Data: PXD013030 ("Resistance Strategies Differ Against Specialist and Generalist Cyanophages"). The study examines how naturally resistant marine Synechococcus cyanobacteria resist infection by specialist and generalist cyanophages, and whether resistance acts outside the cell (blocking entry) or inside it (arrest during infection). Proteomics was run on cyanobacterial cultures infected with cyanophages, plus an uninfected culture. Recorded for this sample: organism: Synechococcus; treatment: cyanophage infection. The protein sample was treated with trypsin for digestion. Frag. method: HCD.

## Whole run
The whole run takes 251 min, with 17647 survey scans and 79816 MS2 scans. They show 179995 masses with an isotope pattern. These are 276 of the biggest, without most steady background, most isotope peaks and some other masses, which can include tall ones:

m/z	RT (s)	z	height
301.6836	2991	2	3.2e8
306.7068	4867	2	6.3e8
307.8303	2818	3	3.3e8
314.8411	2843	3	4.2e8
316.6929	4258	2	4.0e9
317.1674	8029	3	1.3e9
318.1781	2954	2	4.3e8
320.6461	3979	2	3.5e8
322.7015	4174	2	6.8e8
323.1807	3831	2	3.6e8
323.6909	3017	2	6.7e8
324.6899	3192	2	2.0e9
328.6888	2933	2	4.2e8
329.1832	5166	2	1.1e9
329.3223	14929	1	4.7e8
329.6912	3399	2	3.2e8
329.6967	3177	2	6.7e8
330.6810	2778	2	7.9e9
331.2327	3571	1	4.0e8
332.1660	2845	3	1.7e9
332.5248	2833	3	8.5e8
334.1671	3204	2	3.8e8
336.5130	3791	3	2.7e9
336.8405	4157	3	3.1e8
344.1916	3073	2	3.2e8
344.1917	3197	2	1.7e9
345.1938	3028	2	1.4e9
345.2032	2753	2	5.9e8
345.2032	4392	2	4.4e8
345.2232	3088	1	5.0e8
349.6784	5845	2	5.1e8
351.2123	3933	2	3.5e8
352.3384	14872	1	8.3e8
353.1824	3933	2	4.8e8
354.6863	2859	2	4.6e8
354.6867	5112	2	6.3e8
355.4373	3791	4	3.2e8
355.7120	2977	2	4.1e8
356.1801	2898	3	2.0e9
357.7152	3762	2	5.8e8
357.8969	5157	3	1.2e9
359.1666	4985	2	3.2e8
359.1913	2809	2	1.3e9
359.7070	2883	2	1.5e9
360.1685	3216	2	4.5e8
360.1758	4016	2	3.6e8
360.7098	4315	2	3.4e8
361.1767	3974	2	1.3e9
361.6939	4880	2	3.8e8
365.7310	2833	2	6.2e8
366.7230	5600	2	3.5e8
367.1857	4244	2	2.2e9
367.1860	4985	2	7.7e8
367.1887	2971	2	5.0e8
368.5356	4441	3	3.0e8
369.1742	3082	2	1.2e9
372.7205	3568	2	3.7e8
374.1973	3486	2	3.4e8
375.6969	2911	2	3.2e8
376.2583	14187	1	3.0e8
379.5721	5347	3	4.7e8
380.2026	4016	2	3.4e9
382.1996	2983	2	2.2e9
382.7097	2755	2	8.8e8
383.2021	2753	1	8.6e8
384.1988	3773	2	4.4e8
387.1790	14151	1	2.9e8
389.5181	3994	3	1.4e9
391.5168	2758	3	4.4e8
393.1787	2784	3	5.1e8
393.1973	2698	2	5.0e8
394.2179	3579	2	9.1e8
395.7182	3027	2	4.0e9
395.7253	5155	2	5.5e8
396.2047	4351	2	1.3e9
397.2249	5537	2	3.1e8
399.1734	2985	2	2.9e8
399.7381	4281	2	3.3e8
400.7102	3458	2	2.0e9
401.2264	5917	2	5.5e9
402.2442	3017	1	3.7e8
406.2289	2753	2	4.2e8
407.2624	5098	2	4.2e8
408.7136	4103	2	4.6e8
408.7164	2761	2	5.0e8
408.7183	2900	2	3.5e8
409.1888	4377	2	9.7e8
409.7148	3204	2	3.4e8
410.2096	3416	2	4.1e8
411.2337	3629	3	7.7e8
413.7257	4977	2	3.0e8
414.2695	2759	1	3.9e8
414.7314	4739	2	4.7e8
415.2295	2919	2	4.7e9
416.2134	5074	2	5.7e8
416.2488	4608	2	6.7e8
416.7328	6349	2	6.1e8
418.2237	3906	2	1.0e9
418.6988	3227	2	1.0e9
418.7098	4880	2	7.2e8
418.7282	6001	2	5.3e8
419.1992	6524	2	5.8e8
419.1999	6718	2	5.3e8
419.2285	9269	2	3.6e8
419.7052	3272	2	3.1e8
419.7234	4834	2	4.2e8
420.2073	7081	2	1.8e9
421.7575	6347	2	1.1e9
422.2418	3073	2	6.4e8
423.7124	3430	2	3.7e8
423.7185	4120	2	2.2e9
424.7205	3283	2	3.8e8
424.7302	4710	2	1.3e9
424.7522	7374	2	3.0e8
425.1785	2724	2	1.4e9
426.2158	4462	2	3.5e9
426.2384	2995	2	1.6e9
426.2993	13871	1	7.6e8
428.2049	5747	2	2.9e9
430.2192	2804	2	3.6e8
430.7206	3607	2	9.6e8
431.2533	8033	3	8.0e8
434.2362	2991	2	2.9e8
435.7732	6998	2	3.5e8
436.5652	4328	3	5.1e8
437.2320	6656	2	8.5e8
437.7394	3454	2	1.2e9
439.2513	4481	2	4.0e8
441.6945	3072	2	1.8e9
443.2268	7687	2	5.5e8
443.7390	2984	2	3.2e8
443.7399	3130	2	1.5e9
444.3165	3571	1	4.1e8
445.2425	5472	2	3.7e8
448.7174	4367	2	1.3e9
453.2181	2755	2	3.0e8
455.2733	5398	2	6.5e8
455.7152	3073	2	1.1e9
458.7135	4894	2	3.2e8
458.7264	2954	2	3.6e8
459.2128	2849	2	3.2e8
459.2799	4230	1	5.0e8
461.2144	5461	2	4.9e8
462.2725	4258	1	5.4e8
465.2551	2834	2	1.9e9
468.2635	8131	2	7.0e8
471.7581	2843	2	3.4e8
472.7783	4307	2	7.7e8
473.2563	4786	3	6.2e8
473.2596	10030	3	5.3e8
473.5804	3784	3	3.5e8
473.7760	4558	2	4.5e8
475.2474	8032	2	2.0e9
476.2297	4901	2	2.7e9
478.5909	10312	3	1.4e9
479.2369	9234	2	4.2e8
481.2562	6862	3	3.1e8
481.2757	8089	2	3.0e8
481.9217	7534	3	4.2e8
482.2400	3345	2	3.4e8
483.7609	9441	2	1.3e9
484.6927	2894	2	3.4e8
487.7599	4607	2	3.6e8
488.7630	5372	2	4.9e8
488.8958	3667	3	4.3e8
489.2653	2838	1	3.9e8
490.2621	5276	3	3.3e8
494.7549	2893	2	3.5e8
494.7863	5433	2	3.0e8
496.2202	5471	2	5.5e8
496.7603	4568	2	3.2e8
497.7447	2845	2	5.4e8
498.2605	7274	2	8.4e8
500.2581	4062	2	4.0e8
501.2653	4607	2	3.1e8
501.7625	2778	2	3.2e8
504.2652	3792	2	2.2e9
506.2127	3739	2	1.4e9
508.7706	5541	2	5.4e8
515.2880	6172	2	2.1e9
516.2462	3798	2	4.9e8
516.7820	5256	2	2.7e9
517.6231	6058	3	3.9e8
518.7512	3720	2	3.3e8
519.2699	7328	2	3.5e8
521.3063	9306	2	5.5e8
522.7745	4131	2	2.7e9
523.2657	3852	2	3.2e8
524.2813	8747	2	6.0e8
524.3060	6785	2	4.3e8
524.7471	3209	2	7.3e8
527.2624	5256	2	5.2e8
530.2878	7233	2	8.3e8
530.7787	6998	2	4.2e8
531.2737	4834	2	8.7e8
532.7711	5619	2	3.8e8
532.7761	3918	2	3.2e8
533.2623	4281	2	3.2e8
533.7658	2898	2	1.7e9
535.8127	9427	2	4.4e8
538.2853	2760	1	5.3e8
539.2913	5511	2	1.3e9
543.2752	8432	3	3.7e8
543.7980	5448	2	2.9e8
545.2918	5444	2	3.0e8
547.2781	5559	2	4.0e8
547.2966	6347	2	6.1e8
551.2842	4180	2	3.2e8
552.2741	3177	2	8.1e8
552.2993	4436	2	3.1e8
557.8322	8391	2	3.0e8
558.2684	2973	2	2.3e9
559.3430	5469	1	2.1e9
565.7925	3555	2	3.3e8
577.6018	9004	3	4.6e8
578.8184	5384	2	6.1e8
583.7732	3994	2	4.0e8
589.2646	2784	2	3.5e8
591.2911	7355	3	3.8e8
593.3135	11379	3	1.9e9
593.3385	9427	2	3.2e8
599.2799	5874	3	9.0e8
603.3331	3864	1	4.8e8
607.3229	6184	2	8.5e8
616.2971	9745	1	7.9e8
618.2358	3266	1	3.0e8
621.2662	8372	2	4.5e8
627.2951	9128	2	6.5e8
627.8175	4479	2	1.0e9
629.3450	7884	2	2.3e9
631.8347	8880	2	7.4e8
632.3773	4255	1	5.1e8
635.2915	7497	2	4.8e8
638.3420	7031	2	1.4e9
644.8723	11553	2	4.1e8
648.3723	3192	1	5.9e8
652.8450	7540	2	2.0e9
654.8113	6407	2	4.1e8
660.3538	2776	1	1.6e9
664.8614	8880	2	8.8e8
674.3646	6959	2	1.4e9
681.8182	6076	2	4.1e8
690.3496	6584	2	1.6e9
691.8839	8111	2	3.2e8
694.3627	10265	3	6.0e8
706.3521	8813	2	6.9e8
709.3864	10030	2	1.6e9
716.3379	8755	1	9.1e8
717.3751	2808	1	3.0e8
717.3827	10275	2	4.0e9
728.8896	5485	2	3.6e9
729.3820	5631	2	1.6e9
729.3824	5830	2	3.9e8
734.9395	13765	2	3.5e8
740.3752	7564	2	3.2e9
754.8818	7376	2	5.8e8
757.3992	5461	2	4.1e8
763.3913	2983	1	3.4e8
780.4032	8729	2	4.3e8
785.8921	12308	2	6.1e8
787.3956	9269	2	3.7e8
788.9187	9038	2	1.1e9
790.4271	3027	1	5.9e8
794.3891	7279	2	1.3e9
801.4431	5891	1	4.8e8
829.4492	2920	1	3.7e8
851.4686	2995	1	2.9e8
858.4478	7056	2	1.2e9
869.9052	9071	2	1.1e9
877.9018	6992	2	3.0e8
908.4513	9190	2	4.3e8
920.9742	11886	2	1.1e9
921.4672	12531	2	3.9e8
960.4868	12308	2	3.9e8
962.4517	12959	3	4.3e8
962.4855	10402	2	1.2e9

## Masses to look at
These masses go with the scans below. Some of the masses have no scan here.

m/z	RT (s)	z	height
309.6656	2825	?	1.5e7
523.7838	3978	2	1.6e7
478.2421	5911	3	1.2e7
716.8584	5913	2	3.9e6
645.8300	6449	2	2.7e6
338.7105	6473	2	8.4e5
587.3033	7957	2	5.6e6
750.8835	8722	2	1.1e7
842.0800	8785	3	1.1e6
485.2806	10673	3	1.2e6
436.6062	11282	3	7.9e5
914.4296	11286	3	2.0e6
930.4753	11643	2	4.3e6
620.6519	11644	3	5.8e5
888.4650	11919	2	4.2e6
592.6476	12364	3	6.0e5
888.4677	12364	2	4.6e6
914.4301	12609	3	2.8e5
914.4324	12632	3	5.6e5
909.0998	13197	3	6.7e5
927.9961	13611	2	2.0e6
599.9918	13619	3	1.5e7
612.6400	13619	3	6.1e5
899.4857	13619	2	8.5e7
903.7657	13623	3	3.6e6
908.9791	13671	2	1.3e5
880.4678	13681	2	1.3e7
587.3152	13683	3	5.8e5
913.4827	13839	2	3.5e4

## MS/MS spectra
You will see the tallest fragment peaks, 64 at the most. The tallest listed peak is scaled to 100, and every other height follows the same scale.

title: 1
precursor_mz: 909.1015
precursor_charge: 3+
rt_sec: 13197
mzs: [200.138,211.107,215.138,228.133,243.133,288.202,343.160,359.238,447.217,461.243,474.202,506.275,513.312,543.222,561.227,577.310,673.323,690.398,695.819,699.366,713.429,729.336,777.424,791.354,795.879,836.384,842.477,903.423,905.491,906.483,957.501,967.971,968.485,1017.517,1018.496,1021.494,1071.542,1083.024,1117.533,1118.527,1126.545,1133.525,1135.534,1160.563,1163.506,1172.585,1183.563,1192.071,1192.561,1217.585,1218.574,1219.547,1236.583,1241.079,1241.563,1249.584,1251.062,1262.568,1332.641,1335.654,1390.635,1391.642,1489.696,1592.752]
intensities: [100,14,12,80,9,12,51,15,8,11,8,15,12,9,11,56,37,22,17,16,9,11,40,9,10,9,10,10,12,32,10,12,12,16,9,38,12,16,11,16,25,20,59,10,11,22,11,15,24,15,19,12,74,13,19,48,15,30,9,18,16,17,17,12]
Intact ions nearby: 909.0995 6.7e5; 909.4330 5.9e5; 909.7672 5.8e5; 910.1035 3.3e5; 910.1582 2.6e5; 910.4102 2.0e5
Suggested sequence: NLDMSMVDKVEQVTNDESIAM[+15.9949]ALR
Est. probability: 99%
Fragment annotation: 288.202 (y2 +LR), 359.238 (y3 +A), 506.275 (y4 +M[+15.9949]), 577.310 (y5 +A), 690.398 (y6 +I), 777.424 (y7 +S), 906.483 (y8 +E), 1021.494 (y9 +D), 1135.534 (y10 +N), 1236.583 (y11 +T), 1335.654 (y12 +V), 1592.752 (y14 +EQ), 967.971 (y17(2+) +DKV), 1017.517 (y18(2+) +V), 1083.024 (y19(2+) +M), 1126.545 (y20(2+) +S), 1192.071 (y21(2+) +M), 1249.584 (y22(2+) +D), 228.133 (b2 +NL), 343.160 (b3 +D), 474.202 (b4 +M), 561.227 (b5 +S), 791.354 (b7 +MV), 1133.525 (b10 +DKV), 1262.568 (b11 +E), 1390.635 (b12 +Q), 695.819 (b12(2+)), 1489.696 (b13 +V), 795.879 (b14(2+) +T), 1219.547 (b22(2+)), 513.312 (y5-CH4SO), 713.429 (y7-CH4SO), 957.501 (y9-CH4SO), 1071.542 (y10-CH4SO), 1117.533 (y10-H2O), 1118.527 (y10-NH3), 1172.585 (y11-CH4SO), 1218.574 (y11-H2O), 1183.563 (y21-NH3(2+)), 1217.585 (y22-CH4SO(2+)), 1241.079 (y22-NH3(2+)), 211.107 (b2-NH3), 543.222 (b5-H2O), 200.138 (a2), 903.423 (prec-NH3(3+)), 1391.642 (b12 isotope)

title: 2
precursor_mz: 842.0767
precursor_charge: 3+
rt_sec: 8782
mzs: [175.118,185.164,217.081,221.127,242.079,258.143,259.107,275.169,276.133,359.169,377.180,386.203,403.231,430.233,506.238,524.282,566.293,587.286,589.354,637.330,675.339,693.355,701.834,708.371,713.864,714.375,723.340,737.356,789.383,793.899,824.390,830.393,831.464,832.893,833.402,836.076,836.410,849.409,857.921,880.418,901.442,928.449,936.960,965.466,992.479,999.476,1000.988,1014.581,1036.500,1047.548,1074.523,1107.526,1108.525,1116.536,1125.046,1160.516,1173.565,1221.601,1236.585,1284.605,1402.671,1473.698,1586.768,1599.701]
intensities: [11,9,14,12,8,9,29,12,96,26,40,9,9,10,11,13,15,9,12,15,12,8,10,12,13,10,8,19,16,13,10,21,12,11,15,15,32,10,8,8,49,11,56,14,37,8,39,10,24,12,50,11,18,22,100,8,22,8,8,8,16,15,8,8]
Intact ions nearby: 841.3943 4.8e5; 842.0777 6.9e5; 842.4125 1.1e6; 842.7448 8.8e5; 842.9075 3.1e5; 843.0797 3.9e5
Suggested sequence: FQTFQASQLATQHAEQAAYQQK
Est. probability: 99%
Fragment annotation: 275.169 (y2 +QK), 403.231 (y3 +Q), 566.293 (y4 +Y), 637.330 (y5 +A), 708.371 (y6 +A), 836.410 (y7 +Q), 965.466 (y8 +E), 1036.500 (y9 +A), 1173.565 (y10 +H), 587.286 (y10(2+)), 1402.671 (y12 +TQ), 701.834 (y12(2+)), 1473.698 (y13 +A), 737.356 (y13(2+)), 1586.768 (y14 +L), 793.899 (y14(2+)), 857.921 (y15(2+) +Q), 901.442 (y16(2+) +S), 936.960 (y17(2+) +A), 1000.988 (y18(2+) +Q), 1074.523 (y19(2+) +F), 1125.046 (y20(2+) +T), 276.133 (b2 +FQ), 377.180 (b3 +T), 723.340 (b6 +FQA), 258.143 (y2-NH3), 386.203 (y3-NH3), 1284.605 (y11-NH3), 849.409 (y15-NH3(2+)), 928.449 (y17-NH3(2+)), 992.479 (y18-NH3(2+)), 259.107 (b2-NH3), 359.169 (b3-H2O), 506.238 (b4-H2O), 1116.536 (b20-H2O(2+)), 836.076 (prec-H2O(3+))

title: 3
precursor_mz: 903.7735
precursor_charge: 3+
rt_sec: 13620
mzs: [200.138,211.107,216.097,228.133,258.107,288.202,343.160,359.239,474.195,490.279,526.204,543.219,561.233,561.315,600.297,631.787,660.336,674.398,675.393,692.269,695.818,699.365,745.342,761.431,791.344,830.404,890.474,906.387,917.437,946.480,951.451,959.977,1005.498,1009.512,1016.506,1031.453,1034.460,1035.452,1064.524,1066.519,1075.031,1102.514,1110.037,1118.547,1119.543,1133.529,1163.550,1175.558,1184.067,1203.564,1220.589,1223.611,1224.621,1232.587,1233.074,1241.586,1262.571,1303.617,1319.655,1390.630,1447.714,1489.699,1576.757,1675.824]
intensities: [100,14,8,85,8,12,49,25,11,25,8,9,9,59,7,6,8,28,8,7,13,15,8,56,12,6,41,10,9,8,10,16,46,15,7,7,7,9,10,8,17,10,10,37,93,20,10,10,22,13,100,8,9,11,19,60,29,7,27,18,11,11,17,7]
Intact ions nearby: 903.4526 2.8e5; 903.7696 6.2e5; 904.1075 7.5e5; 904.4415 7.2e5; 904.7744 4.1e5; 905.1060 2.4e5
Relative to scan 1, the neutral mass is about 15.98 Da lighter. Shared peaks include scan 1's b7, b10, b11, b12, b12(2+), b13, y2 and y3. Moved by the same mass: that scan's y4 to 490.279, y5 to 561.315, y6 to 674.398, y7 to 761.431, y9 to 1005.498.
Suggested sequence: NLDMSMVDKVEQVTNDESIAMALR
Est. probability: 90%
Fragment annotation: 288.202 (y2 +LR), 359.239 (y3 +A), 490.279 (y4 +M), 561.315 (y5 +A), 674.398 (y6 +I), 761.431 (y7 +S), 890.474 (y8 +E), 1005.498 (y9 +D), 1119.543 (y10 +N), 1220.589 (y11 +T), 1319.655 (y12 +V), 660.336 (y12(2+)), 1447.714 (y13 +Q), 1576.757 (y14 +E), 1675.824 (y15 +V), 959.977 (y17(2+) +DK), 1009.512 (y18(2+) +V), 1075.031 (y19(2+) +M), 1118.547 (y20(2+) +S), 1184.067 (y21(2+) +M), 1241.586 (y22(2+) +D), 228.133 (b2 +NL), 343.160 (b3 +D), 474.195 (b4 +M), 561.233 (b5 +S), 692.269 (b6 +M), 791.344 (b7 +V), 1034.460 (b9 +DK), 1133.529 (b10 +V), 1262.571 (b11 +E), 631.787 (b11(2+)), 1390.630 (b12 +Q), 695.818 (b12(2+)), 1489.699 (b13 +V), 1102.514 (y10-NH3), 1203.564 (y11-NH3), 1066.519 (y19-NH3(2+)), 1110.037 (y20-NH3(2+)), 1175.558 (y21-NH3(2+)), 1233.074 (y22-NH3(2+)), 211.107 (b2-NH3), 543.219 (b5-H2O), 200.138 (a2), 216.097 (int(TN)), 258.107 (int(EQ))

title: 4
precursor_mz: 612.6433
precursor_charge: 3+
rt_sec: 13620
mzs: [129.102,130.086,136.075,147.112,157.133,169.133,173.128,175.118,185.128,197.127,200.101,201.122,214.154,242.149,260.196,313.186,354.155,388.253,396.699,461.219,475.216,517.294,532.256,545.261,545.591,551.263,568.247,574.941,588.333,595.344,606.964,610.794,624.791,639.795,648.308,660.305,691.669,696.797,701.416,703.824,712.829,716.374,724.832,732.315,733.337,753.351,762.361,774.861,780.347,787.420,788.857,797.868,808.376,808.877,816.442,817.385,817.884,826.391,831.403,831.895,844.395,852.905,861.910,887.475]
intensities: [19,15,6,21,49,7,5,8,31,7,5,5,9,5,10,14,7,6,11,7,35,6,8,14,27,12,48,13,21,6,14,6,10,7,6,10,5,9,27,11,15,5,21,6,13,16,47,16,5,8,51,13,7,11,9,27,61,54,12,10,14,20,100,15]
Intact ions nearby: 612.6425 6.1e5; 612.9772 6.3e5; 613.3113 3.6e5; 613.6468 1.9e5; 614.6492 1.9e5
Suggested sequence: LAQVEQLEADLAEQLK + a potassium ion in place of a proton (+37.956 Da) (site open)
Est. probability: 90%
Fragment annotation: 147.112 (y1 +K), 260.196 (y2 +L), 388.253 (y3 +Q), 517.294 (y4 +E), 588.333 (y5 +A), 701.416 (y6 +L), 816.442 (y7 +D), 887.475 (y8 +A), 712.829 (y12(2+)), 762.361 (y13(2+) +V), 826.391 (y14(2+) +Q), 551.263 (y14(3+)), 861.910 (y15(2+) +A), 574.941 (y15(3+)), 185.128 (b2 +LA), 313.186 (b3 +Q), 129.102 (y1-H2O), 130.086 (y1-NH3), 703.824 (y12-H2O(2+)), 753.351 (y13-H2O(2+)), 817.385 (y14-H2O(2+)), 817.884 (y14-NH3(2+)), 852.905 (y15-H2O(2+)), 157.133 (a2), 606.964 (prec-NH3(3+)), 200.101 (int(AQ)), 214.154 (int(QL-CO)), 242.149 (int(QL))

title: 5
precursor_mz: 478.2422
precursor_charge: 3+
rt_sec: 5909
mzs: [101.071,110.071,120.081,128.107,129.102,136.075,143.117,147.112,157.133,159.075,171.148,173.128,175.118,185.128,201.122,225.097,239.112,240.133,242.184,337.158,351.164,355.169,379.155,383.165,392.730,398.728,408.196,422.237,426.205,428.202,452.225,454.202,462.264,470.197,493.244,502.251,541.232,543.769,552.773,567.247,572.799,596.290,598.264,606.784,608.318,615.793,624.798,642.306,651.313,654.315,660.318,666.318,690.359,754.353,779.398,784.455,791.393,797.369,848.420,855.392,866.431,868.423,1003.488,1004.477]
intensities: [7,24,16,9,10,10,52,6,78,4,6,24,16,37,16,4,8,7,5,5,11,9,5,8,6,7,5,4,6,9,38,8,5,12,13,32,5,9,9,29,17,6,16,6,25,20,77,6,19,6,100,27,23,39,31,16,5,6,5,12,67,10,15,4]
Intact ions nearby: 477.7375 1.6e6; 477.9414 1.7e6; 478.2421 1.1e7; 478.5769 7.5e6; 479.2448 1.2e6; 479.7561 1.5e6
Suggested sequence: LAGSTHSLVDYNR
Est. probability: 99%
Fragment annotation: 175.118 (y1 +R), 452.225 (y3 +YN), 567.247 (y4 +D), 666.318 (y5 +V), 779.398 (y6 +L), 866.431 (y7 +S), 1003.488 (y8 +H), 502.251 (y8(2+)), 552.773 (y9(2+) +T), 596.290 (y10(2+) +S), 624.798 (y11(2+) +G), 660.318 (y12(2+) +A), 185.128 (b2 +LA), 654.315 (b7), 848.420 (y7-H2O), 493.244 (y8-H2O(2+)), 543.769 (y9-H2O(2+)), 615.793 (y11-H2O(2+)), 651.313 (y12-H2O(2+)), 157.133 (a2), 173.128 (int(SL-CO)), 201.122 (int(SL)), 225.097 (int(HS)), 239.112 (int(TH)), 383.165 (int(GSTH)), 110.071 (H immonium), 136.075 (Y immonium)

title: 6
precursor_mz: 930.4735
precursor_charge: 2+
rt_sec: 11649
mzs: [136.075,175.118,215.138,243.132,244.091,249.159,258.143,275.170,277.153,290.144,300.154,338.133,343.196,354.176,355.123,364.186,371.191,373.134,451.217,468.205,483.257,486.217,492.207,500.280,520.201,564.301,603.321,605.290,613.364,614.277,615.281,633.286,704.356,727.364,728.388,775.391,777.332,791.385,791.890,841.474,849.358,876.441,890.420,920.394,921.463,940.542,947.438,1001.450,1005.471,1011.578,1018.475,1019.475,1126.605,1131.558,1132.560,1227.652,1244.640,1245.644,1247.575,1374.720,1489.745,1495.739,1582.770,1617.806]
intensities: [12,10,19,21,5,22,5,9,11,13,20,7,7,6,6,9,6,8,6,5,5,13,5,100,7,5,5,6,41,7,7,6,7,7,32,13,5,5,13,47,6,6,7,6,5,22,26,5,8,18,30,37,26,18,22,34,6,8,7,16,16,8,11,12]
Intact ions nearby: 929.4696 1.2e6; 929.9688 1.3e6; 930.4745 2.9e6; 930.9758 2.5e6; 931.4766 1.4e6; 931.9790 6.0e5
Suggested sequence: IEGADFTDAVLDLPQQK
Est. probability: 99%
Fragment annotation: 275.170 (y2 +QK), 500.280 (y4 +PQ), 613.364 (y5 +L), 728.388 (y6 +D), 841.474 (y7 +L), 940.542 (y8 +V), 1011.578 (y9 +A), 1126.605 (y10 +D), 1227.652 (y11 +T), 1374.720 (y12 +F), 1489.745 (y13 +D), 1617.806 (y15 +GA), 243.132 (b2 +IE), 300.154 (b3 +G), 371.191 (b4 +A), 486.217 (b5 +D), 633.286 (b6 +F), 849.358 (b8 +TD), 920.394 (b9 +A), 1247.575 (b12 +VLD), 258.143 (y2-NH3), 483.257 (y4-NH3), 468.205 (b5-H2O), 1001.450 (b10-H2O), 215.138 (a2), 343.196 (a4), 605.290 (a6), 921.463 (prec-H2O(2+)), 244.091 (int(GAD)), 354.176 (int(PQQ)), 373.134 (int(EGAD))

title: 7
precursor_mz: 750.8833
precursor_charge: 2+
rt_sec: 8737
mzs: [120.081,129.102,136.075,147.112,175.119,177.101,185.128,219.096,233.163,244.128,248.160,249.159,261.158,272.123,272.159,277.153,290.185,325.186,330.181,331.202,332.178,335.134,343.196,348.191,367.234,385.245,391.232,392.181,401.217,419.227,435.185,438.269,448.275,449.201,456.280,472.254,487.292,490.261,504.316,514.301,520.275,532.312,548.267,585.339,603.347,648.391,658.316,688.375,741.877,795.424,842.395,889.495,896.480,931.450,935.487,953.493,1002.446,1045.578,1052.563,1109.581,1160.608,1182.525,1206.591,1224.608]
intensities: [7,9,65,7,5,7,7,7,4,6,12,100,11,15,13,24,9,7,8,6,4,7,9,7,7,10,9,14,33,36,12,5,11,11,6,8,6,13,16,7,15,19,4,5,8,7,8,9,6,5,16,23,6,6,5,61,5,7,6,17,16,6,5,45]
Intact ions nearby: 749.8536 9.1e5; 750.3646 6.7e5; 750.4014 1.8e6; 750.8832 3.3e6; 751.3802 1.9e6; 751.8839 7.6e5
Suggested sequence: YIDGVGTM[+15.9949]SLSITK
Est. probability: 99%
Fragment annotation: 147.112 (y1 +K), 248.160 (y2 +T), 448.275 (y4 +SI), 648.391 (y6 +SL), 795.424 (y7 +M[+15.9949]), 896.480 (y8 +T), 953.493 (y9 +G), 1052.563 (y10 +V), 1109.581 (y11 +G), 1224.608 (y12 +D), 277.153 (b2 +YI), 392.181 (b3 +D), 449.201 (b4 +G), 548.267 (b5 +V), 129.102 (y1-H2O), 889.495 (y9-CH4SO), 935.487 (y9-H2O), 1045.578 (y11-CH4SO), 1160.608 (y12-CH4SO), 1206.591 (y12-H2O), 249.159 (a2), 520.275 (a5), 741.877 (prec-H2O(2+)), 272.123 (int(DGV)), 136.075 (Y immonium)

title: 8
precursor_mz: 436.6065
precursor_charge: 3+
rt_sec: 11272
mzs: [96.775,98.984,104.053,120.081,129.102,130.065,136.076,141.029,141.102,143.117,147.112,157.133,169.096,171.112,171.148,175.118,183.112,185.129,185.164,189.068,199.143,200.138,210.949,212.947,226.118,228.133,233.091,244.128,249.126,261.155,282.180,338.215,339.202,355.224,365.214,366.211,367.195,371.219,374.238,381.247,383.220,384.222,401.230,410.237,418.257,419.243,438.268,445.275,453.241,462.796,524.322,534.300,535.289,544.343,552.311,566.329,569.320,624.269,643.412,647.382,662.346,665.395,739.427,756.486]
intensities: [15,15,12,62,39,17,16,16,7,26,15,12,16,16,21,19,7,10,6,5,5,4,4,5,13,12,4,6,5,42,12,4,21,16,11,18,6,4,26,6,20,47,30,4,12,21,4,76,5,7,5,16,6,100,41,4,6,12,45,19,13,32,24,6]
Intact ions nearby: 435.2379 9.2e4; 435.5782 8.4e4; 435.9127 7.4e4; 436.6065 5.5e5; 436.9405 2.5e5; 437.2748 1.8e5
Suggested sequence: QVGVPALVVALNK
Est. probability: 99%
Fragment annotation: 147.112 (y1 +K), 261.155 (y2 +N), 374.238 (y3 +L), 445.275 (y4 +A), 544.343 (y5 +V), 643.412 (y6 +V), 462.796 (y9(2+) +PAL), 228.133 (b2 +QV), 384.222 (b4 +GV), 552.311 (b6 +PA), 665.395 (b7 +L), 129.102 (y1-H2O), 244.128 (y2-NH3), 366.211 (b4-H2O), 367.195 (b4-NH3), 534.300 (b6-H2O), 535.289 (b6-NH3), 647.382 (b7-H2O), 200.138 (a2), 141.102 (int(PA-CO)), 143.117 (int(VA-CO)), 157.133 (int(AL-CO)), 169.096 (int(PA)), 171.112 (int(VA)), 171.148 (int(VV-CO)), 185.129 (int(AL)), 199.143 (int(VV)), 282.180 (int(PAL)), 381.247 (int(VPAL))

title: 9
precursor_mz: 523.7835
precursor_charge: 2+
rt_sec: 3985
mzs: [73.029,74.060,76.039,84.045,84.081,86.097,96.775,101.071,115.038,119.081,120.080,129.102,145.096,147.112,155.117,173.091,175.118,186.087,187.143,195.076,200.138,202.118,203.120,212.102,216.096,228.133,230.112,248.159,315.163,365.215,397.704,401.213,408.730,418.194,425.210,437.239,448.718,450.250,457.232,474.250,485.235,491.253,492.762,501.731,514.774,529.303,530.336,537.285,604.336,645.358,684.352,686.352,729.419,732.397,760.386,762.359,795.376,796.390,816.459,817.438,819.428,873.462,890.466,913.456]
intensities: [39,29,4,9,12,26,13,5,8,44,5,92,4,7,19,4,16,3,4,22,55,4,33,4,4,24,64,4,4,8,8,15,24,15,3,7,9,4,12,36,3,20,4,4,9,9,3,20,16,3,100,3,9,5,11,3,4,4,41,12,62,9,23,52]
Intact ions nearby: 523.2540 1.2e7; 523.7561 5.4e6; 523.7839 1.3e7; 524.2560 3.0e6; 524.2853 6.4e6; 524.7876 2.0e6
Suggested sequence: [+57.0215]-VASQLSASAR
Est. probability: 70%
Could also be: something else [30%]
Fragment annotation: 175.118 (y1 +R), 491.253 (y5), 604.336 (y6 +L), 732.397 (y7 +Q), 819.428 (y8 +S), 890.466 (y9 +A), 228.133 (b2 +[+57.0215]-VA), 315.163 (b3 +S), 401.213 (y8-H2O(2+)), 425.210 (b4-H2O), 129.102 (a1), 200.138 (a2), 514.774 (prec-H2O(2+)), 212.102 (int(ASA-H2O)), 230.112 (int(ASA)), 84.045 (Q-NH3 immonium), 86.097 (L/I immonium), 101.071 (Q immonium)

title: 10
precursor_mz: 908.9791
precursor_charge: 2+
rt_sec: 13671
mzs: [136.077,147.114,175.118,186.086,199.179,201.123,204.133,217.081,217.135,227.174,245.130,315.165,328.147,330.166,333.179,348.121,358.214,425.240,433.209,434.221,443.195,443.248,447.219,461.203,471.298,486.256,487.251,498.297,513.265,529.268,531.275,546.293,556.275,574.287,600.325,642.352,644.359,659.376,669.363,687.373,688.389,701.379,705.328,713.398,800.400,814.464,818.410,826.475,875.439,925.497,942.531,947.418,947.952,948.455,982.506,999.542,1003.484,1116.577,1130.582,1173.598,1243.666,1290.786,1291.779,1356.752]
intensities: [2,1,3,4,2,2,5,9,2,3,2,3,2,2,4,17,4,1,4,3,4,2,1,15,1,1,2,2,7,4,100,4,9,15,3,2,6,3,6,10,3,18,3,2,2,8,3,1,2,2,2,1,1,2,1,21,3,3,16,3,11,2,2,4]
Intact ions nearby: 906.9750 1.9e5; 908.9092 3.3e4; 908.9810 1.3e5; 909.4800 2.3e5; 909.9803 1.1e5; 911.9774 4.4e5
Suggested sequence: SEMLLLMGQLGIPTEK[+57.0215]
Est. probability: 45%
Could also be: SEMLLLMGQLGIPTE[+57.0215]K [30%]; something else [25%]
Fragment annotation, assuming the first: 204.133 (y1 +K[+57.0215]), 333.179 (y2 +E), 434.221 (y3 +T), 531.275 (y4 +P), 644.359 (y5 +I), 701.379 (y6 +G), 814.464 (y7 +L), 942.531 (y8 +Q), 999.542 (y9 +G), 1130.582 (y10 +M), 1243.666 (y11 +L), 1356.752 (y12 +L), 217.081 (b2 +SE), 348.121 (b3 +M), 461.203 (b4 +L), 574.287 (b5 +L), 687.373 (b6 +L), 818.410 (b7 +M), 875.439 (b8 +G), 1003.484 (b9 +Q), 1116.577 (b10 +L), 1173.598 (b11 +G), 315.165 (y2-H2O), 513.265 (y4-H2O), 925.497 (y8-NH3), 982.506 (y9-NH3), 443.195 (b4-H2O), 556.275 (b5-H2O), 669.363 (b6-H2O), 800.400 (b7-H2O), 433.209 (a4), 546.293 (a5), 659.376 (a6), 186.086 (int(GQ)), 199.179 (int(LL-CO)), 217.135 (int(ML-CO)), 227.174 (int(LL)), 245.130 (int(ML)), 328.147 (int(PTE)), 358.214 (int(MLL)), 471.298 (int(MLLL))

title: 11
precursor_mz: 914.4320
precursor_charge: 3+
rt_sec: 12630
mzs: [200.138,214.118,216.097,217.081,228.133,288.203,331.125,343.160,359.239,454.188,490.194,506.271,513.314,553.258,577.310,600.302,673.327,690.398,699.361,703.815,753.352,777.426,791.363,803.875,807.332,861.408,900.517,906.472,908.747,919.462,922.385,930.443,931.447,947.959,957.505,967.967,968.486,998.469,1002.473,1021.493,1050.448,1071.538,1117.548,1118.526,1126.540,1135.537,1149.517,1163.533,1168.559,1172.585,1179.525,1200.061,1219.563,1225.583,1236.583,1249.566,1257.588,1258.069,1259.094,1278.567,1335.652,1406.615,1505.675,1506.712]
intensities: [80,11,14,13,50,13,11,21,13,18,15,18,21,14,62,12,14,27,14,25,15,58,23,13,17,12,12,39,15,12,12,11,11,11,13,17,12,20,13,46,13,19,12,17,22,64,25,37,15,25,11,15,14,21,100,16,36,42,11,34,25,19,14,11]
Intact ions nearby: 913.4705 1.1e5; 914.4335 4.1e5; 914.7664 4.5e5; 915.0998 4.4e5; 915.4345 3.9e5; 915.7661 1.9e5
Against scan 1, this peptide measures about 15.99 Da heavier. Recurring here: scan 1's y7, y8, y9, y10, y11, y12, y17(2+) and y20(2+). Shifted by that mass: that scan's b4 to 490.194, b7 to 807.332, b10 to 1149.517, b11 to 1278.567, b12 to 1406.615.
Suggested sequence: NLDM[+15.9949]SMVDKVEQVTNDESIAM[+15.9949]ALR
Est. probability: 98%
Fragment annotation: 288.203 (y2 +LR), 359.239 (y3 +A), 506.271 (y4 +M[+15.9949]), 577.310 (y5 +A), 690.398 (y6 +I), 777.426 (y7 +S), 906.472 (y8 +E), 1021.493 (y9 +D), 1135.537 (y10 +N), 1236.583 (y11 +T), 1335.652 (y12 +V), 967.967 (y17(2+)), 1126.540 (y20(2+) +SMV), 1200.061 (y21(2+) +M[+15.9949]), 1257.588 (y22(2+) +D), 228.133 (b2 +NL), 343.160 (b3 +D), 490.194 (b4 +M[+15.9949]), 807.332 (b7 +SMV), 1050.448 (b9 +DK), 1149.517 (b10 +V), 1278.567 (b11 +E), 1406.615 (b12 +Q), 703.815 (b12(2+)), 1505.675 (b13 +V), 753.352 (b13(2+)), 803.875 (b14(2+) +T), 513.314 (y5-CH4SO), 1071.538 (y10-CH4SO), 1172.585 (y11-CH4SO), 1219.563 (y11-NH3), 1225.583 (y22-CH4SO(2+)), 200.138 (a2), 908.747 (prec-NH3(3+)), 216.097 (int(TN)), 217.081 (int(ES)), 331.125 (int(TND))

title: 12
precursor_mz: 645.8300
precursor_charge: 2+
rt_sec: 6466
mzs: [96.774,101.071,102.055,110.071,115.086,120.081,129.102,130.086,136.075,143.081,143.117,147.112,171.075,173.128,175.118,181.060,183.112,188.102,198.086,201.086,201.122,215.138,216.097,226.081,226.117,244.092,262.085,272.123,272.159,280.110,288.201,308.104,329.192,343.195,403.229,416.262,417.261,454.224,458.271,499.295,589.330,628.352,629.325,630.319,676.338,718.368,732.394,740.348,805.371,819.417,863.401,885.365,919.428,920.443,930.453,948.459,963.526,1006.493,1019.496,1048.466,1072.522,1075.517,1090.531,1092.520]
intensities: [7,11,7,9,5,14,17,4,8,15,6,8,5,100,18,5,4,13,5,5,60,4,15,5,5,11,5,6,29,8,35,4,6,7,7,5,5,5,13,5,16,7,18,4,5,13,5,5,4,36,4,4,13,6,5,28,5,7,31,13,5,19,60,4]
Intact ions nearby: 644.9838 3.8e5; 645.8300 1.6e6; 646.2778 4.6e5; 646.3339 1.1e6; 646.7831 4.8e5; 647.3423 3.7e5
Suggested sequence: TVAAETESVDIR
Est. probability: 99%
Fragment annotation: 175.118 (y1 +R), 288.201 (y2 +I), 403.229 (y3 +D), 589.330 (y5 +SV), 718.368 (y6 +E), 819.417 (y7 +T), 948.459 (y8 +E), 1019.496 (y9 +A), 1090.531 (y10 +A), 201.122 (b2 +TV), 272.159 (b3 +A), 343.195 (b4 +A), 930.453 (y8-H2O), 1072.522 (y10-H2O), 183.112 (b2-H2O), 454.224 (b5-H2O), 173.128 (a2), 115.086 (int(AA-CO)), 143.081 (int(AA)), 201.086 (int(AE)), 272.123 (int(AAE)), 102.055 (E immonium)

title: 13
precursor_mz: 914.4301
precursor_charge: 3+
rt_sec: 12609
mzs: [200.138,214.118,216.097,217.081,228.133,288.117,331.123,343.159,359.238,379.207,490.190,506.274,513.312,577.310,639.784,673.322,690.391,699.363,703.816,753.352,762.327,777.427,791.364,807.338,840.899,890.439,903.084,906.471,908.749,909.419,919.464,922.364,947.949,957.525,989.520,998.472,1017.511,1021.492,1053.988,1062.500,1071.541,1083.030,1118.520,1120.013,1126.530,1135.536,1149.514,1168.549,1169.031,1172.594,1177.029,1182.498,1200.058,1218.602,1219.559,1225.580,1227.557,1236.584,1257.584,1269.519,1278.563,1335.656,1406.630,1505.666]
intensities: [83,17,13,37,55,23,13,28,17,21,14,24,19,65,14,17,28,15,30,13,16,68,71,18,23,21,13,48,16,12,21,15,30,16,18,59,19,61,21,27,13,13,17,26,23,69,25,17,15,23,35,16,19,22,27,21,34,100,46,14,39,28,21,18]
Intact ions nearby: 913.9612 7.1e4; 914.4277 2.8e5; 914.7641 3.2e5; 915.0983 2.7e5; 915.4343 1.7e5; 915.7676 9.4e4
The same precursor as scan 11 and at about the same time. Recurring here: scan 11's y8, y9, y10, y11, y12, y20(2+), y21(2+) and y22(2+).
Suggested sequence: NLDM[+15.9949]SMVDKVEQVTNDESIAM[+15.9949]ALR
Est. probability: 98%
Fragment annotation: 359.238 (y3 +ALR), 506.274 (y4 +M[+15.9949]), 577.310 (y5 +A), 690.391 (y6 +I), 777.427 (y7 +S), 906.471 (y8 +E), 1021.492 (y9 +D), 1135.536 (y10 +N), 1236.584 (y11 +T), 1335.656 (y12 +V), 1017.511 (y18(2+)), 1083.030 (y19(2+) +M), 1126.530 (y20(2+) +S), 1200.058 (y21(2+) +M[+15.9949]), 1257.584 (y22(2+) +D), 228.133 (b2 +NL), 343.159 (b3 +D), 490.190 (b4 +M[+15.9949]), 807.338 (b7 +SMV), 922.364 (b8 +D), 1149.514 (b10 +KV), 1278.563 (b11 +E), 639.784 (b11(2+)), 1406.630 (b12 +Q), 703.816 (b12(2+)), 753.352 (b13(2+) +V), 1118.520 (b20(2+)), 1227.557 (b22(2+) +M[+15.9949]A), 513.312 (y5-CH4SO), 1071.541 (y10-CH4SO), 1172.594 (y11-CH4SO), 1219.559 (y11-NH3), 1225.580 (y22-CH4SO(2+)), 200.138 (a2), 908.749 (prec-NH3(3+)), 216.097 (int(TN)), 217.081 (int(ES)), 331.123 (int(TND))

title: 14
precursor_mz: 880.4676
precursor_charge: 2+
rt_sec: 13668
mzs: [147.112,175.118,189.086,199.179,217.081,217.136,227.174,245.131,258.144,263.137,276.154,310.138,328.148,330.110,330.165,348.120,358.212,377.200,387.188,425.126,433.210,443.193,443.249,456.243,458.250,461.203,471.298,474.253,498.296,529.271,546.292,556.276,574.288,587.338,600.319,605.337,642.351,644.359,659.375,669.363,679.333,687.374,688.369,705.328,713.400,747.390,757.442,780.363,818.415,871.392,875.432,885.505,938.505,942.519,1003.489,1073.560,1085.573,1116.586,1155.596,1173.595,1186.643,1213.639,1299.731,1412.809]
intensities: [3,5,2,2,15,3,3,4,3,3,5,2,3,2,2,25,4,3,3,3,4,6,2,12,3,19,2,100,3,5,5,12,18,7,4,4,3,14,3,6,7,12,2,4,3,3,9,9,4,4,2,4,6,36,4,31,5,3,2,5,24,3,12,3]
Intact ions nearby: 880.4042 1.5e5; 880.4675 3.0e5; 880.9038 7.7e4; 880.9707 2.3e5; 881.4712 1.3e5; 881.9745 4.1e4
Suggested sequence: SEMLLLMGQLGIPTEK
Est. probability: 99%
Fragment annotation: 147.112 (y1 +K), 276.154 (y2 +E), 377.200 (y3 +T), 474.253 (y4 +P), 587.338 (y5 +I), 644.359 (y6 +G), 757.442 (y7 +L), 885.505 (y8 +Q), 443.249 (y8(2+)), 942.519 (y9 +G), 1073.560 (y10 +M), 1186.643 (y11 +L), 1299.731 (y12 +L), 1412.809 (y13 +L), 217.081 (b2 +SE), 348.120 (b3 +M), 461.203 (b4 +L), 574.288 (b5 +L), 687.374 (b6 +L), 818.415 (b7 +M), 875.432 (b8 +G), 1003.489 (b9 +Q), 1173.595 (b11 +LG), 258.144 (y2-H2O), 456.243 (y4-H2O), 330.110 (b3-H2O), 443.193 (b4-H2O), 556.276 (b5-H2O), 669.363 (b6-H2O), 189.086 (a2), 433.210 (a4), 546.292 (a5), 659.375 (a6), 199.179 (int(LL-CO)), 217.136 (int(ML-CO)), 227.174 (int(LL)), 245.131 (int(ML)), 310.138 (int(PTE-H2O)), 328.148 (int(PTE)), 358.212 (int(MLL)), 471.298 (int(MLLL))

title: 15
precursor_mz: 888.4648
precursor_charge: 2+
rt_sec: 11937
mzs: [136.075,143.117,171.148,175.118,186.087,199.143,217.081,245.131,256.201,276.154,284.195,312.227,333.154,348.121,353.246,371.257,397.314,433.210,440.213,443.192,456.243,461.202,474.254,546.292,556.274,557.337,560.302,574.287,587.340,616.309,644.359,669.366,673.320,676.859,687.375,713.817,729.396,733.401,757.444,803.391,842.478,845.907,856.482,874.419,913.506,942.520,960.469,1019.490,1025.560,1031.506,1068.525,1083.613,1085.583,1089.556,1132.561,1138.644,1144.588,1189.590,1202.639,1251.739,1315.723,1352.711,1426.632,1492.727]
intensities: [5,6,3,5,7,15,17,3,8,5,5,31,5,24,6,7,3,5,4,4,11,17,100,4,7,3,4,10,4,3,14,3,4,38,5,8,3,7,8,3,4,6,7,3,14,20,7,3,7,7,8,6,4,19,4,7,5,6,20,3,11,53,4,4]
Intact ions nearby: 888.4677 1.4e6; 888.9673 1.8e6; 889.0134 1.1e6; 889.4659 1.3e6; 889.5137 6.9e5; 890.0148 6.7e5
Relative to scan 14, the neutral mass is about 15.99 Da heavier. The peaks in common include scan 14's b5, b6, y2, y4, y5, y6, y7 and y9. Moved by the same mass: that scan's b9 to 1019.490, b11 to 1189.590, y10 to 1089.556, y11 to 1202.639, y12 to 1315.723.
Suggested sequence: SEMLLLM[+15.9949]GQLGIPTEK
Est. probability: 99%
Fragment annotation: 276.154 (y2 +EK), 474.254 (y4 +PT), 587.340 (y5 +I), 644.359 (y6 +G), 757.444 (y7 +L), 942.520 (y9 +GQ), 1089.556 (y10 +M[+15.9949]), 1202.639 (y11 +L), 1315.723 (y12 +L), 217.081 (b2 +SE), 348.121 (b3 +M), 461.202 (b4 +L), 574.287 (b5 +L), 687.375 (b6 +L), 1019.490 (b9 +M[+15.9949]GQ), 1132.561 (b10 +L), 1189.590 (b11 +G), 456.243 (y4-H2O), 1025.560 (y10-CH4SO), 1138.644 (y11-CH4SO), 443.192 (b4-H2O), 556.274 (b5-H2O), 669.366 (b6-H2O), 433.210 (a4), 546.292 (a5), 186.087 (int(GQ)), 245.131 (int(ML)), 284.195 (int(LGI))
Further peaks fit a co-eluting peptide: VVLLPGDGIGPEITAVAR, 2+, precursor 889.01. Ions: 175.118 (y1), 199.143 (b2), 312.227 (b3), 856.482 (y8), 913.506 (y9), 1083.613 (y11), 1352.711 (y14)

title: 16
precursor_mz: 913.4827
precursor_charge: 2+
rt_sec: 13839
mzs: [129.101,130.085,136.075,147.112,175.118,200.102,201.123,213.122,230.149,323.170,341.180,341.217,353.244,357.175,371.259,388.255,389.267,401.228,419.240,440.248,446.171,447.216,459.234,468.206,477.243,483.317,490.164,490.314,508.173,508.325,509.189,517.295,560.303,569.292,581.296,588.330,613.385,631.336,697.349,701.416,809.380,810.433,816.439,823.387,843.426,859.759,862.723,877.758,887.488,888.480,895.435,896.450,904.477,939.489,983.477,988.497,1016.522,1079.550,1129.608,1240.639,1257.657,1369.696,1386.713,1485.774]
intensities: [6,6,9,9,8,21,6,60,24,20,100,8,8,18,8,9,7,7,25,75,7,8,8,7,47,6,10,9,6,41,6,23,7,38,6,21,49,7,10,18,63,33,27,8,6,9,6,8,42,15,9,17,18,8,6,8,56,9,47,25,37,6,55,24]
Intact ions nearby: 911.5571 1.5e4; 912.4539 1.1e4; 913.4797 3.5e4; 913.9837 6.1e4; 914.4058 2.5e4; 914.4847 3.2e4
Compared with scan 4, the neutral mass is about 9.96 Da lighter. The peaks in common include that scan's y1, y3, y4, y5, y6, y7 and y8.
Suggested sequence: [+27.9949]-LAQVEQLEADLAEQLK
Est. probability: 80%
Could also be: something else [20%]
Fragment annotation: 147.112 (y1 +K), 388.255 (y3 +QL), 517.295 (y4 +E), 588.330 (y5 +A), 701.416 (y6 +L), 816.439 (y7 +D), 887.488 (y8 +A), 1016.522 (y9 +E), 1129.608 (y10 +L), 1257.657 (y11 +Q), 1386.713 (y12 +E), 1485.774 (y13 +V), 213.122 (b2 +[+27.9949]-LA), 341.180 (b3 +Q), 440.248 (b4 +V), 569.292 (b5 +E), 697.349 (b6 +Q), 810.433 (b7 +L), 129.101 (y1-H2O), 130.085 (y1-NH3), 1240.639 (y11-NH3), 323.170 (b3-H2O), 904.477 (prec-H2O(2+)), 200.102 (int(AQ)), 357.175 (int(QVE))

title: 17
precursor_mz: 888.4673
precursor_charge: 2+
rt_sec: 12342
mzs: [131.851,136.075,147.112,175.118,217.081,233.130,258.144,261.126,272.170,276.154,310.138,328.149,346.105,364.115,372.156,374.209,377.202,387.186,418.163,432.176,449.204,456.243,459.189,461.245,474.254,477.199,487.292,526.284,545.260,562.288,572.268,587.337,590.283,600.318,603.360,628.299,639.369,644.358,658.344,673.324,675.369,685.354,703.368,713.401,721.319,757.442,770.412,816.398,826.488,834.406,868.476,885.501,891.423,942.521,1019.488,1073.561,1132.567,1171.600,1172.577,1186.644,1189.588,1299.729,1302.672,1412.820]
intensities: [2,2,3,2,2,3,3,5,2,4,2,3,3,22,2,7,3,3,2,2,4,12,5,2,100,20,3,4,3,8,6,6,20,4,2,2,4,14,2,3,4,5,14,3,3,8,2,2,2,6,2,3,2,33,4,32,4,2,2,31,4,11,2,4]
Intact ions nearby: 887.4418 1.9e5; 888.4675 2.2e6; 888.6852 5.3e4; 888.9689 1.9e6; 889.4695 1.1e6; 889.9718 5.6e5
The same precursor as scan 15, but 7 min later. A modification may sit on another residue here, which would move the fragments between the two sites. Shared peaks include that scan's b10, b11, y2, y4, y5, y6, y7 and y9.
Suggested sequence: SEM[+15.9949]LLLMGQLGIPTEK
Est. probability: 99%
Fragment annotation: 147.112 (y1 +K), 276.154 (y2 +E), 377.202 (y3 +T), 474.254 (y4 +P), 587.337 (y5 +I), 644.358 (y6 +G), 757.442 (y7 +L), 885.501 (y8 +Q), 942.521 (y9 +G), 1073.561 (y10 +M), 1186.644 (y11 +L), 1299.729 (y12 +L), 1412.820 (y13 +L), 217.081 (b2 +SE), 364.115 (b3 +M[+15.9949]), 477.199 (b4 +L), 590.283 (b5 +L), 703.368 (b6 +L), 834.406 (b7 +M), 891.423 (b8 +G), 1019.488 (b9 +Q), 1132.567 (b10 +L), 1189.588 (b11 +G), 1302.672 (b12 +I), 258.144 (y2-H2O), 456.243 (y4-H2O), 868.476 (y8-NH3), 346.105 (b3-H2O), 459.189 (b4-H2O), 526.284 (b5-CH4SO), 572.268 (b5-H2O), 639.369 (b6-CH4SO), 685.354 (b6-H2O), 770.412 (b7-CH4SO), 816.398 (b7-H2O), 449.204 (a4), 562.288 (a5), 675.369 (a6), 233.130 (int(M[+15.9949]L-CO)), 261.126 (int(M[+15.9949]L)), 310.138 (int(PTE-H2O)), 328.149 (int(PTE)), 374.209 (int(M[+15.9949]LL)), 487.292 (int(M[+15.9949]LLL))

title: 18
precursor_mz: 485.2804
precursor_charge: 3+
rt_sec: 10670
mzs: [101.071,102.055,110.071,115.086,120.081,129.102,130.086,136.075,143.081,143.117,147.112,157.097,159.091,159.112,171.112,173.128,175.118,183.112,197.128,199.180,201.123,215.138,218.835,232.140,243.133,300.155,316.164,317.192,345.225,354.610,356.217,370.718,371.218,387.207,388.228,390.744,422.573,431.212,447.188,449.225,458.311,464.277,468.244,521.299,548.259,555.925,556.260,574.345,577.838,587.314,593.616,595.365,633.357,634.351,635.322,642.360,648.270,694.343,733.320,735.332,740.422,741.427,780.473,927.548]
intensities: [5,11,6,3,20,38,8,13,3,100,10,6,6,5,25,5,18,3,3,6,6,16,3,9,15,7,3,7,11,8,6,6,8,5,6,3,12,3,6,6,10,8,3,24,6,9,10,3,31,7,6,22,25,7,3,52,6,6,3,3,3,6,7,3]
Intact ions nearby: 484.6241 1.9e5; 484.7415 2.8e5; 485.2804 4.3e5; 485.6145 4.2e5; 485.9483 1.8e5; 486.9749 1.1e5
Suggested sequence: GIELNFK[+57.0215]HLLGR
Est. probability: 90%
Fragment annotation: 175.118 (y1 +R), 232.140 (y2 +G), 345.225 (y3 +L), 458.311 (y4 +L), 595.365 (y5 +H), 780.473 (y6 +K[+57.0215]), 390.744 (y6(2+)), 927.548 (y7 +F), 464.277 (y7(2+)), 521.299 (y8(2+) +N), 577.838 (y9(2+) +L), 642.360 (y10(2+) +E), 171.112 (b2 +GI), 300.155 (b3 +E), 633.357 (y10-H2O(2+)), 143.117 (a2), 215.138 (int(IE-CO)), 243.133 (int(IE)), 356.217 (int(IEL)), 102.055 (E immonium), 110.071 (H immonium), 120.081 (F immonium)

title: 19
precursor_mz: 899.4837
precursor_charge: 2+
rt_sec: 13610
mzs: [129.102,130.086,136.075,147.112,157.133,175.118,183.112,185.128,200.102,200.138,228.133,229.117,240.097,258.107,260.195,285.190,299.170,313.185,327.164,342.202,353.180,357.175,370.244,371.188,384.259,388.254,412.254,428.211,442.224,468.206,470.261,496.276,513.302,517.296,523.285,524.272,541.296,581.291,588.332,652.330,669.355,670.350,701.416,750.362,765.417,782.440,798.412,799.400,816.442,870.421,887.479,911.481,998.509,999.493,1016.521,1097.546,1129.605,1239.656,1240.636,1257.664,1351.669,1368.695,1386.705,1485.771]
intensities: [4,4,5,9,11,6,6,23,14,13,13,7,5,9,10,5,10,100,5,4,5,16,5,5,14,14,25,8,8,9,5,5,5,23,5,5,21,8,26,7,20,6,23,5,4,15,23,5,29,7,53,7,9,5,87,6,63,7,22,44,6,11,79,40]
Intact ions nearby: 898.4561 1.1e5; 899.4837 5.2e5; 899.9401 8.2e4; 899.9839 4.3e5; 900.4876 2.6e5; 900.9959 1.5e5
Against scan 4, the neutral mass is about 37.96 Da lighter. Shared peaks include scan 4's y1, y2, y3, y4, y5, y6, y7 and y8.
Suggested sequence: LAQVEQLEADLAEQLK
Est. probability: 99%
Fragment annotation: 147.112 (y1 +K), 260.195 (y2 +L), 388.254 (y3 +Q), 517.296 (y4 +E), 588.332 (y5 +A), 701.416 (y6 +L), 816.442 (y7 +D), 887.479 (y8 +A), 1016.521 (y9 +E), 1129.605 (y10 +L), 1257.664 (y11 +Q), 1386.705 (y12 +E), 1485.771 (y13 +V), 185.128 (b2 +LA), 313.185 (b3 +Q), 412.254 (b4 +V), 541.296 (b5 +E), 669.355 (b6 +Q), 782.440 (b7 +L), 911.481 (b8 +E), 1097.546 (b10 +AD), 129.102 (y1-H2O), 130.086 (y1-NH3), 370.244 (y3-H2O), 998.509 (y9-H2O), 999.493 (y9-NH3), 1239.656 (y11-H2O), 1240.636 (y11-NH3), 1368.695 (y12-H2O), 798.412 (y14-H2O(2+)), 523.285 (b5-H2O), 524.272 (b5-NH3), 652.330 (b6-NH3), 765.417 (b7-NH3), 157.133 (a2), 285.190 (a3), 384.259 (a4), 513.302 (a5), 200.102 (int(AQ)), 200.138 (int(QV-CO)), 228.133 (int(QV)), 229.117 (int(VE)), 240.097 (int(EQ-H2O)), 258.107 (int(EQ)), 299.170 (int(AQV)), 357.175 (int(QVE)), 428.211 (int(AQVE)), 442.224 (int(QLEA)), 470.261 (int(VEQL))

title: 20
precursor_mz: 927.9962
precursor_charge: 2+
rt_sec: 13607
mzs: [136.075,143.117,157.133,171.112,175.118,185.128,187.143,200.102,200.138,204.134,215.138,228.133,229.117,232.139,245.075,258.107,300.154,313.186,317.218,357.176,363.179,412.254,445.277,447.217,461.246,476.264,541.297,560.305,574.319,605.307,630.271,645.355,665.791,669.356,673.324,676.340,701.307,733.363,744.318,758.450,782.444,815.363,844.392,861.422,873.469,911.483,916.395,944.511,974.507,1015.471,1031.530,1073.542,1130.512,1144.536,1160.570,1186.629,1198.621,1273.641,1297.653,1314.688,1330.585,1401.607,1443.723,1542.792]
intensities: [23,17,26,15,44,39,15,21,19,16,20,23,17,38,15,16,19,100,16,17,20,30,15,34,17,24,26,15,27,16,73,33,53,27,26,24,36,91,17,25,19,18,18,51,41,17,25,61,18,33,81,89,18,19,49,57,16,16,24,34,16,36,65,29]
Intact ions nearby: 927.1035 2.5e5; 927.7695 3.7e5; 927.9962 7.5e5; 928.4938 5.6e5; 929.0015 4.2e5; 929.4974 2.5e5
Suggested sequence: unidentified

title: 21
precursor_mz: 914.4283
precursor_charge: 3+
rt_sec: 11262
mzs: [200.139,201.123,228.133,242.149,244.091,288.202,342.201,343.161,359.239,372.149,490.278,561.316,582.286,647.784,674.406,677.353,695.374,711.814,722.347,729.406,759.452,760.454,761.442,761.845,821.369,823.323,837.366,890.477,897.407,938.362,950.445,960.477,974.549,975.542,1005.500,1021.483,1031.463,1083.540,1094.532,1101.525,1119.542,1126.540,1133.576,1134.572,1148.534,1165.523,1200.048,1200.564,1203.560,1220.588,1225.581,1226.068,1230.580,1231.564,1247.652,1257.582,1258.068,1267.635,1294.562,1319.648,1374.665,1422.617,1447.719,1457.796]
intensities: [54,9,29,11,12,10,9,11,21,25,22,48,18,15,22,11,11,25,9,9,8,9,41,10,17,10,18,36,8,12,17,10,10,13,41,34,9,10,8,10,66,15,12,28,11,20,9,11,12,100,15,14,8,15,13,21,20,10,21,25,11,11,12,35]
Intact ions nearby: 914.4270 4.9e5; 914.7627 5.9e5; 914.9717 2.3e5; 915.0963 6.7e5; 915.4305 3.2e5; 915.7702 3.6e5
The same precursor as scan 13, but 22 min earlier. A modification may sit on another residue here, which would move the fragments between the two sites. Shared peaks include that scan's b2, b3, y3, y20(2+) and y22(2+).
Suggested sequence: NLDM[+15.9949]SM[+15.9949]VDKVEQVTNDESIAMALR
Est. probability: 99%
Fragment annotation: 288.202 (y2 +LR), 359.239 (y3 +A), 490.278 (y4 +M), 561.316 (y5 +A), 674.406 (y6 +I), 890.477 (y8 +ES), 1005.500 (y9 +D), 1119.542 (y10 +N), 1220.588 (y11 +T), 1319.648 (y12 +V), 1447.719 (y13 +Q), 1126.540 (y20(2+)), 1257.582 (y22(2+) +DM[+15.9949]), 228.133 (b2 +NL), 343.161 (b3 +D), 823.323 (b7), 938.362 (b8 +D), 1165.523 (b10 +KV), 1294.562 (b11 +E), 647.784 (b11(2+)), 1422.617 (b12 +Q), 711.814 (b12(2+)), 1101.525 (y10-H2O), 1203.560 (y11-NH3), 1225.581 (y22-CH4SO(2+)), 200.139 (a2), 201.123 (int(VT))

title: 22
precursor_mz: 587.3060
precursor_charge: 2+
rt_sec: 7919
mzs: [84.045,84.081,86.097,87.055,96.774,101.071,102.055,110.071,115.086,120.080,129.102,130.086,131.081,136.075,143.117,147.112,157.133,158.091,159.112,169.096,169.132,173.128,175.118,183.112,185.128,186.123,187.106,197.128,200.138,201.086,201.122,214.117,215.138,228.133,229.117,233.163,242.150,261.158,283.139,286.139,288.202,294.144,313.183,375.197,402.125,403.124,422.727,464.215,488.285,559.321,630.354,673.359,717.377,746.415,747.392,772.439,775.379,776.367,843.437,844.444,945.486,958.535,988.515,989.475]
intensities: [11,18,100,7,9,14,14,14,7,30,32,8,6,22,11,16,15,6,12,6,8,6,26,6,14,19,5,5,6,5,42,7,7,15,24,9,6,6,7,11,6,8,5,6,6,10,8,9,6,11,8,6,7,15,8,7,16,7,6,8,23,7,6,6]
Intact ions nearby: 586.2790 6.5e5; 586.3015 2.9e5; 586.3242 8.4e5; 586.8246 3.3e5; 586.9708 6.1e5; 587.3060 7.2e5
Suggested sequence: VEGIDDADVLK
Est. probability: 90%
Fragment annotation: 147.112 (y1 +K), 775.379 (y7), 945.486 (y9 +GI), 229.117 (b2 +VE), 286.139 (b3 +G), 129.102 (y1-H2O), 130.086 (y1-NH3), 201.122 (a2), 84.045 (E-H2O immonium), 84.081 (K-NH3 immonium), 86.097 (L/I immonium), 102.055 (E immonium)

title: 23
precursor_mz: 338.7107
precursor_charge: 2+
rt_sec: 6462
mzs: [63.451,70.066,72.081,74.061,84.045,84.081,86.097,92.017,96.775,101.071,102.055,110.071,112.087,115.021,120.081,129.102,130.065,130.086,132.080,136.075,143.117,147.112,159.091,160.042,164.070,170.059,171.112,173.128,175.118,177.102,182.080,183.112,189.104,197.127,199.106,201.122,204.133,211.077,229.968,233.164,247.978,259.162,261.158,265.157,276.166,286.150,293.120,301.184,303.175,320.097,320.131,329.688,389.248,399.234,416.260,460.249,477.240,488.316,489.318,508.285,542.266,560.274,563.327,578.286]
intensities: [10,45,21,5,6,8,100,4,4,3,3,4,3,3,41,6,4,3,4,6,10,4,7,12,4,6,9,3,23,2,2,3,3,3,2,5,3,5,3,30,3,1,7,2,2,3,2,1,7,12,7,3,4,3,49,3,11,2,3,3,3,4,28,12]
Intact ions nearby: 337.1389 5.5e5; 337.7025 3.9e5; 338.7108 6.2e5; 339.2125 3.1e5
Suggested sequence: unidentified

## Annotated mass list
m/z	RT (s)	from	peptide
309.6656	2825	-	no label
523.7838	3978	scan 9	[+57.0215]-VASQLSASAR (uncertain)
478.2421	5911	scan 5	LAGSTHSLVDYNR
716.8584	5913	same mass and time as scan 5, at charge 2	LAGSTHSLVDYNR
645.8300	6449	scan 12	TVAAETESVDIR
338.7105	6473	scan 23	no label
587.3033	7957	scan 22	VEGIDDADVLK
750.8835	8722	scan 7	YIDGVGTM[+15.9949]SLSITK
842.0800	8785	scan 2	FQTFQASQLATQHAEQAAYQQK
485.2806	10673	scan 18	GIELNFK[+57.0215]HLLGR
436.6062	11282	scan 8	QVGVPALVVALNK
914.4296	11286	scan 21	NLDM[+15.9949]SM[+15.9949]VDKVEQVTNDESIAMALR
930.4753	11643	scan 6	IEGADFTDAVLDLPQQK
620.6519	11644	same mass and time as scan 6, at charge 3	IEGADFTDAVLDLPQQK
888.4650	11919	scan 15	SEMLLLM[+15.9949]GQLGIPTEK
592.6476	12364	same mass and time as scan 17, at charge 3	SEM[+15.9949]LLLMGQLGIPTEK
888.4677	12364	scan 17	SEM[+15.9949]LLLMGQLGIPTEK
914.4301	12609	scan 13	NLDM[+15.9949]SMVDKVEQVTNDESIAM[+15.9949]ALR
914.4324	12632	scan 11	NLDM[+15.9949]SMVDKVEQVTNDESIAM[+15.9949]ALR
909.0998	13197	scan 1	NLDMSMVDKVEQVTNDESIAM[+15.9949]ALR
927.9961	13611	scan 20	no label
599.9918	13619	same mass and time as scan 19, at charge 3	LAQVEQLEADLAEQLK
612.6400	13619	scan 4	LAQVEQLEADLAEQLK with a potassium ion in place of a proton (+37.956 Da) (unlocalised)
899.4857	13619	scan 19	LAQVEQLEADLAEQLK
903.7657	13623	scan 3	NLDMSMVDKVEQVTNDESIAMALR
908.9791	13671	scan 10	SEMLLLMGQLGIPTEK[+57.0215] (only a guess)
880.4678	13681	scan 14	SEMLLLMGQLGIPTEK
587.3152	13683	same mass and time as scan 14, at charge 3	SEMLLLMGQLGIPTEK
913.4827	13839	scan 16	[+27.9949]-LAQVEQLEADLAEQLK (uncertain)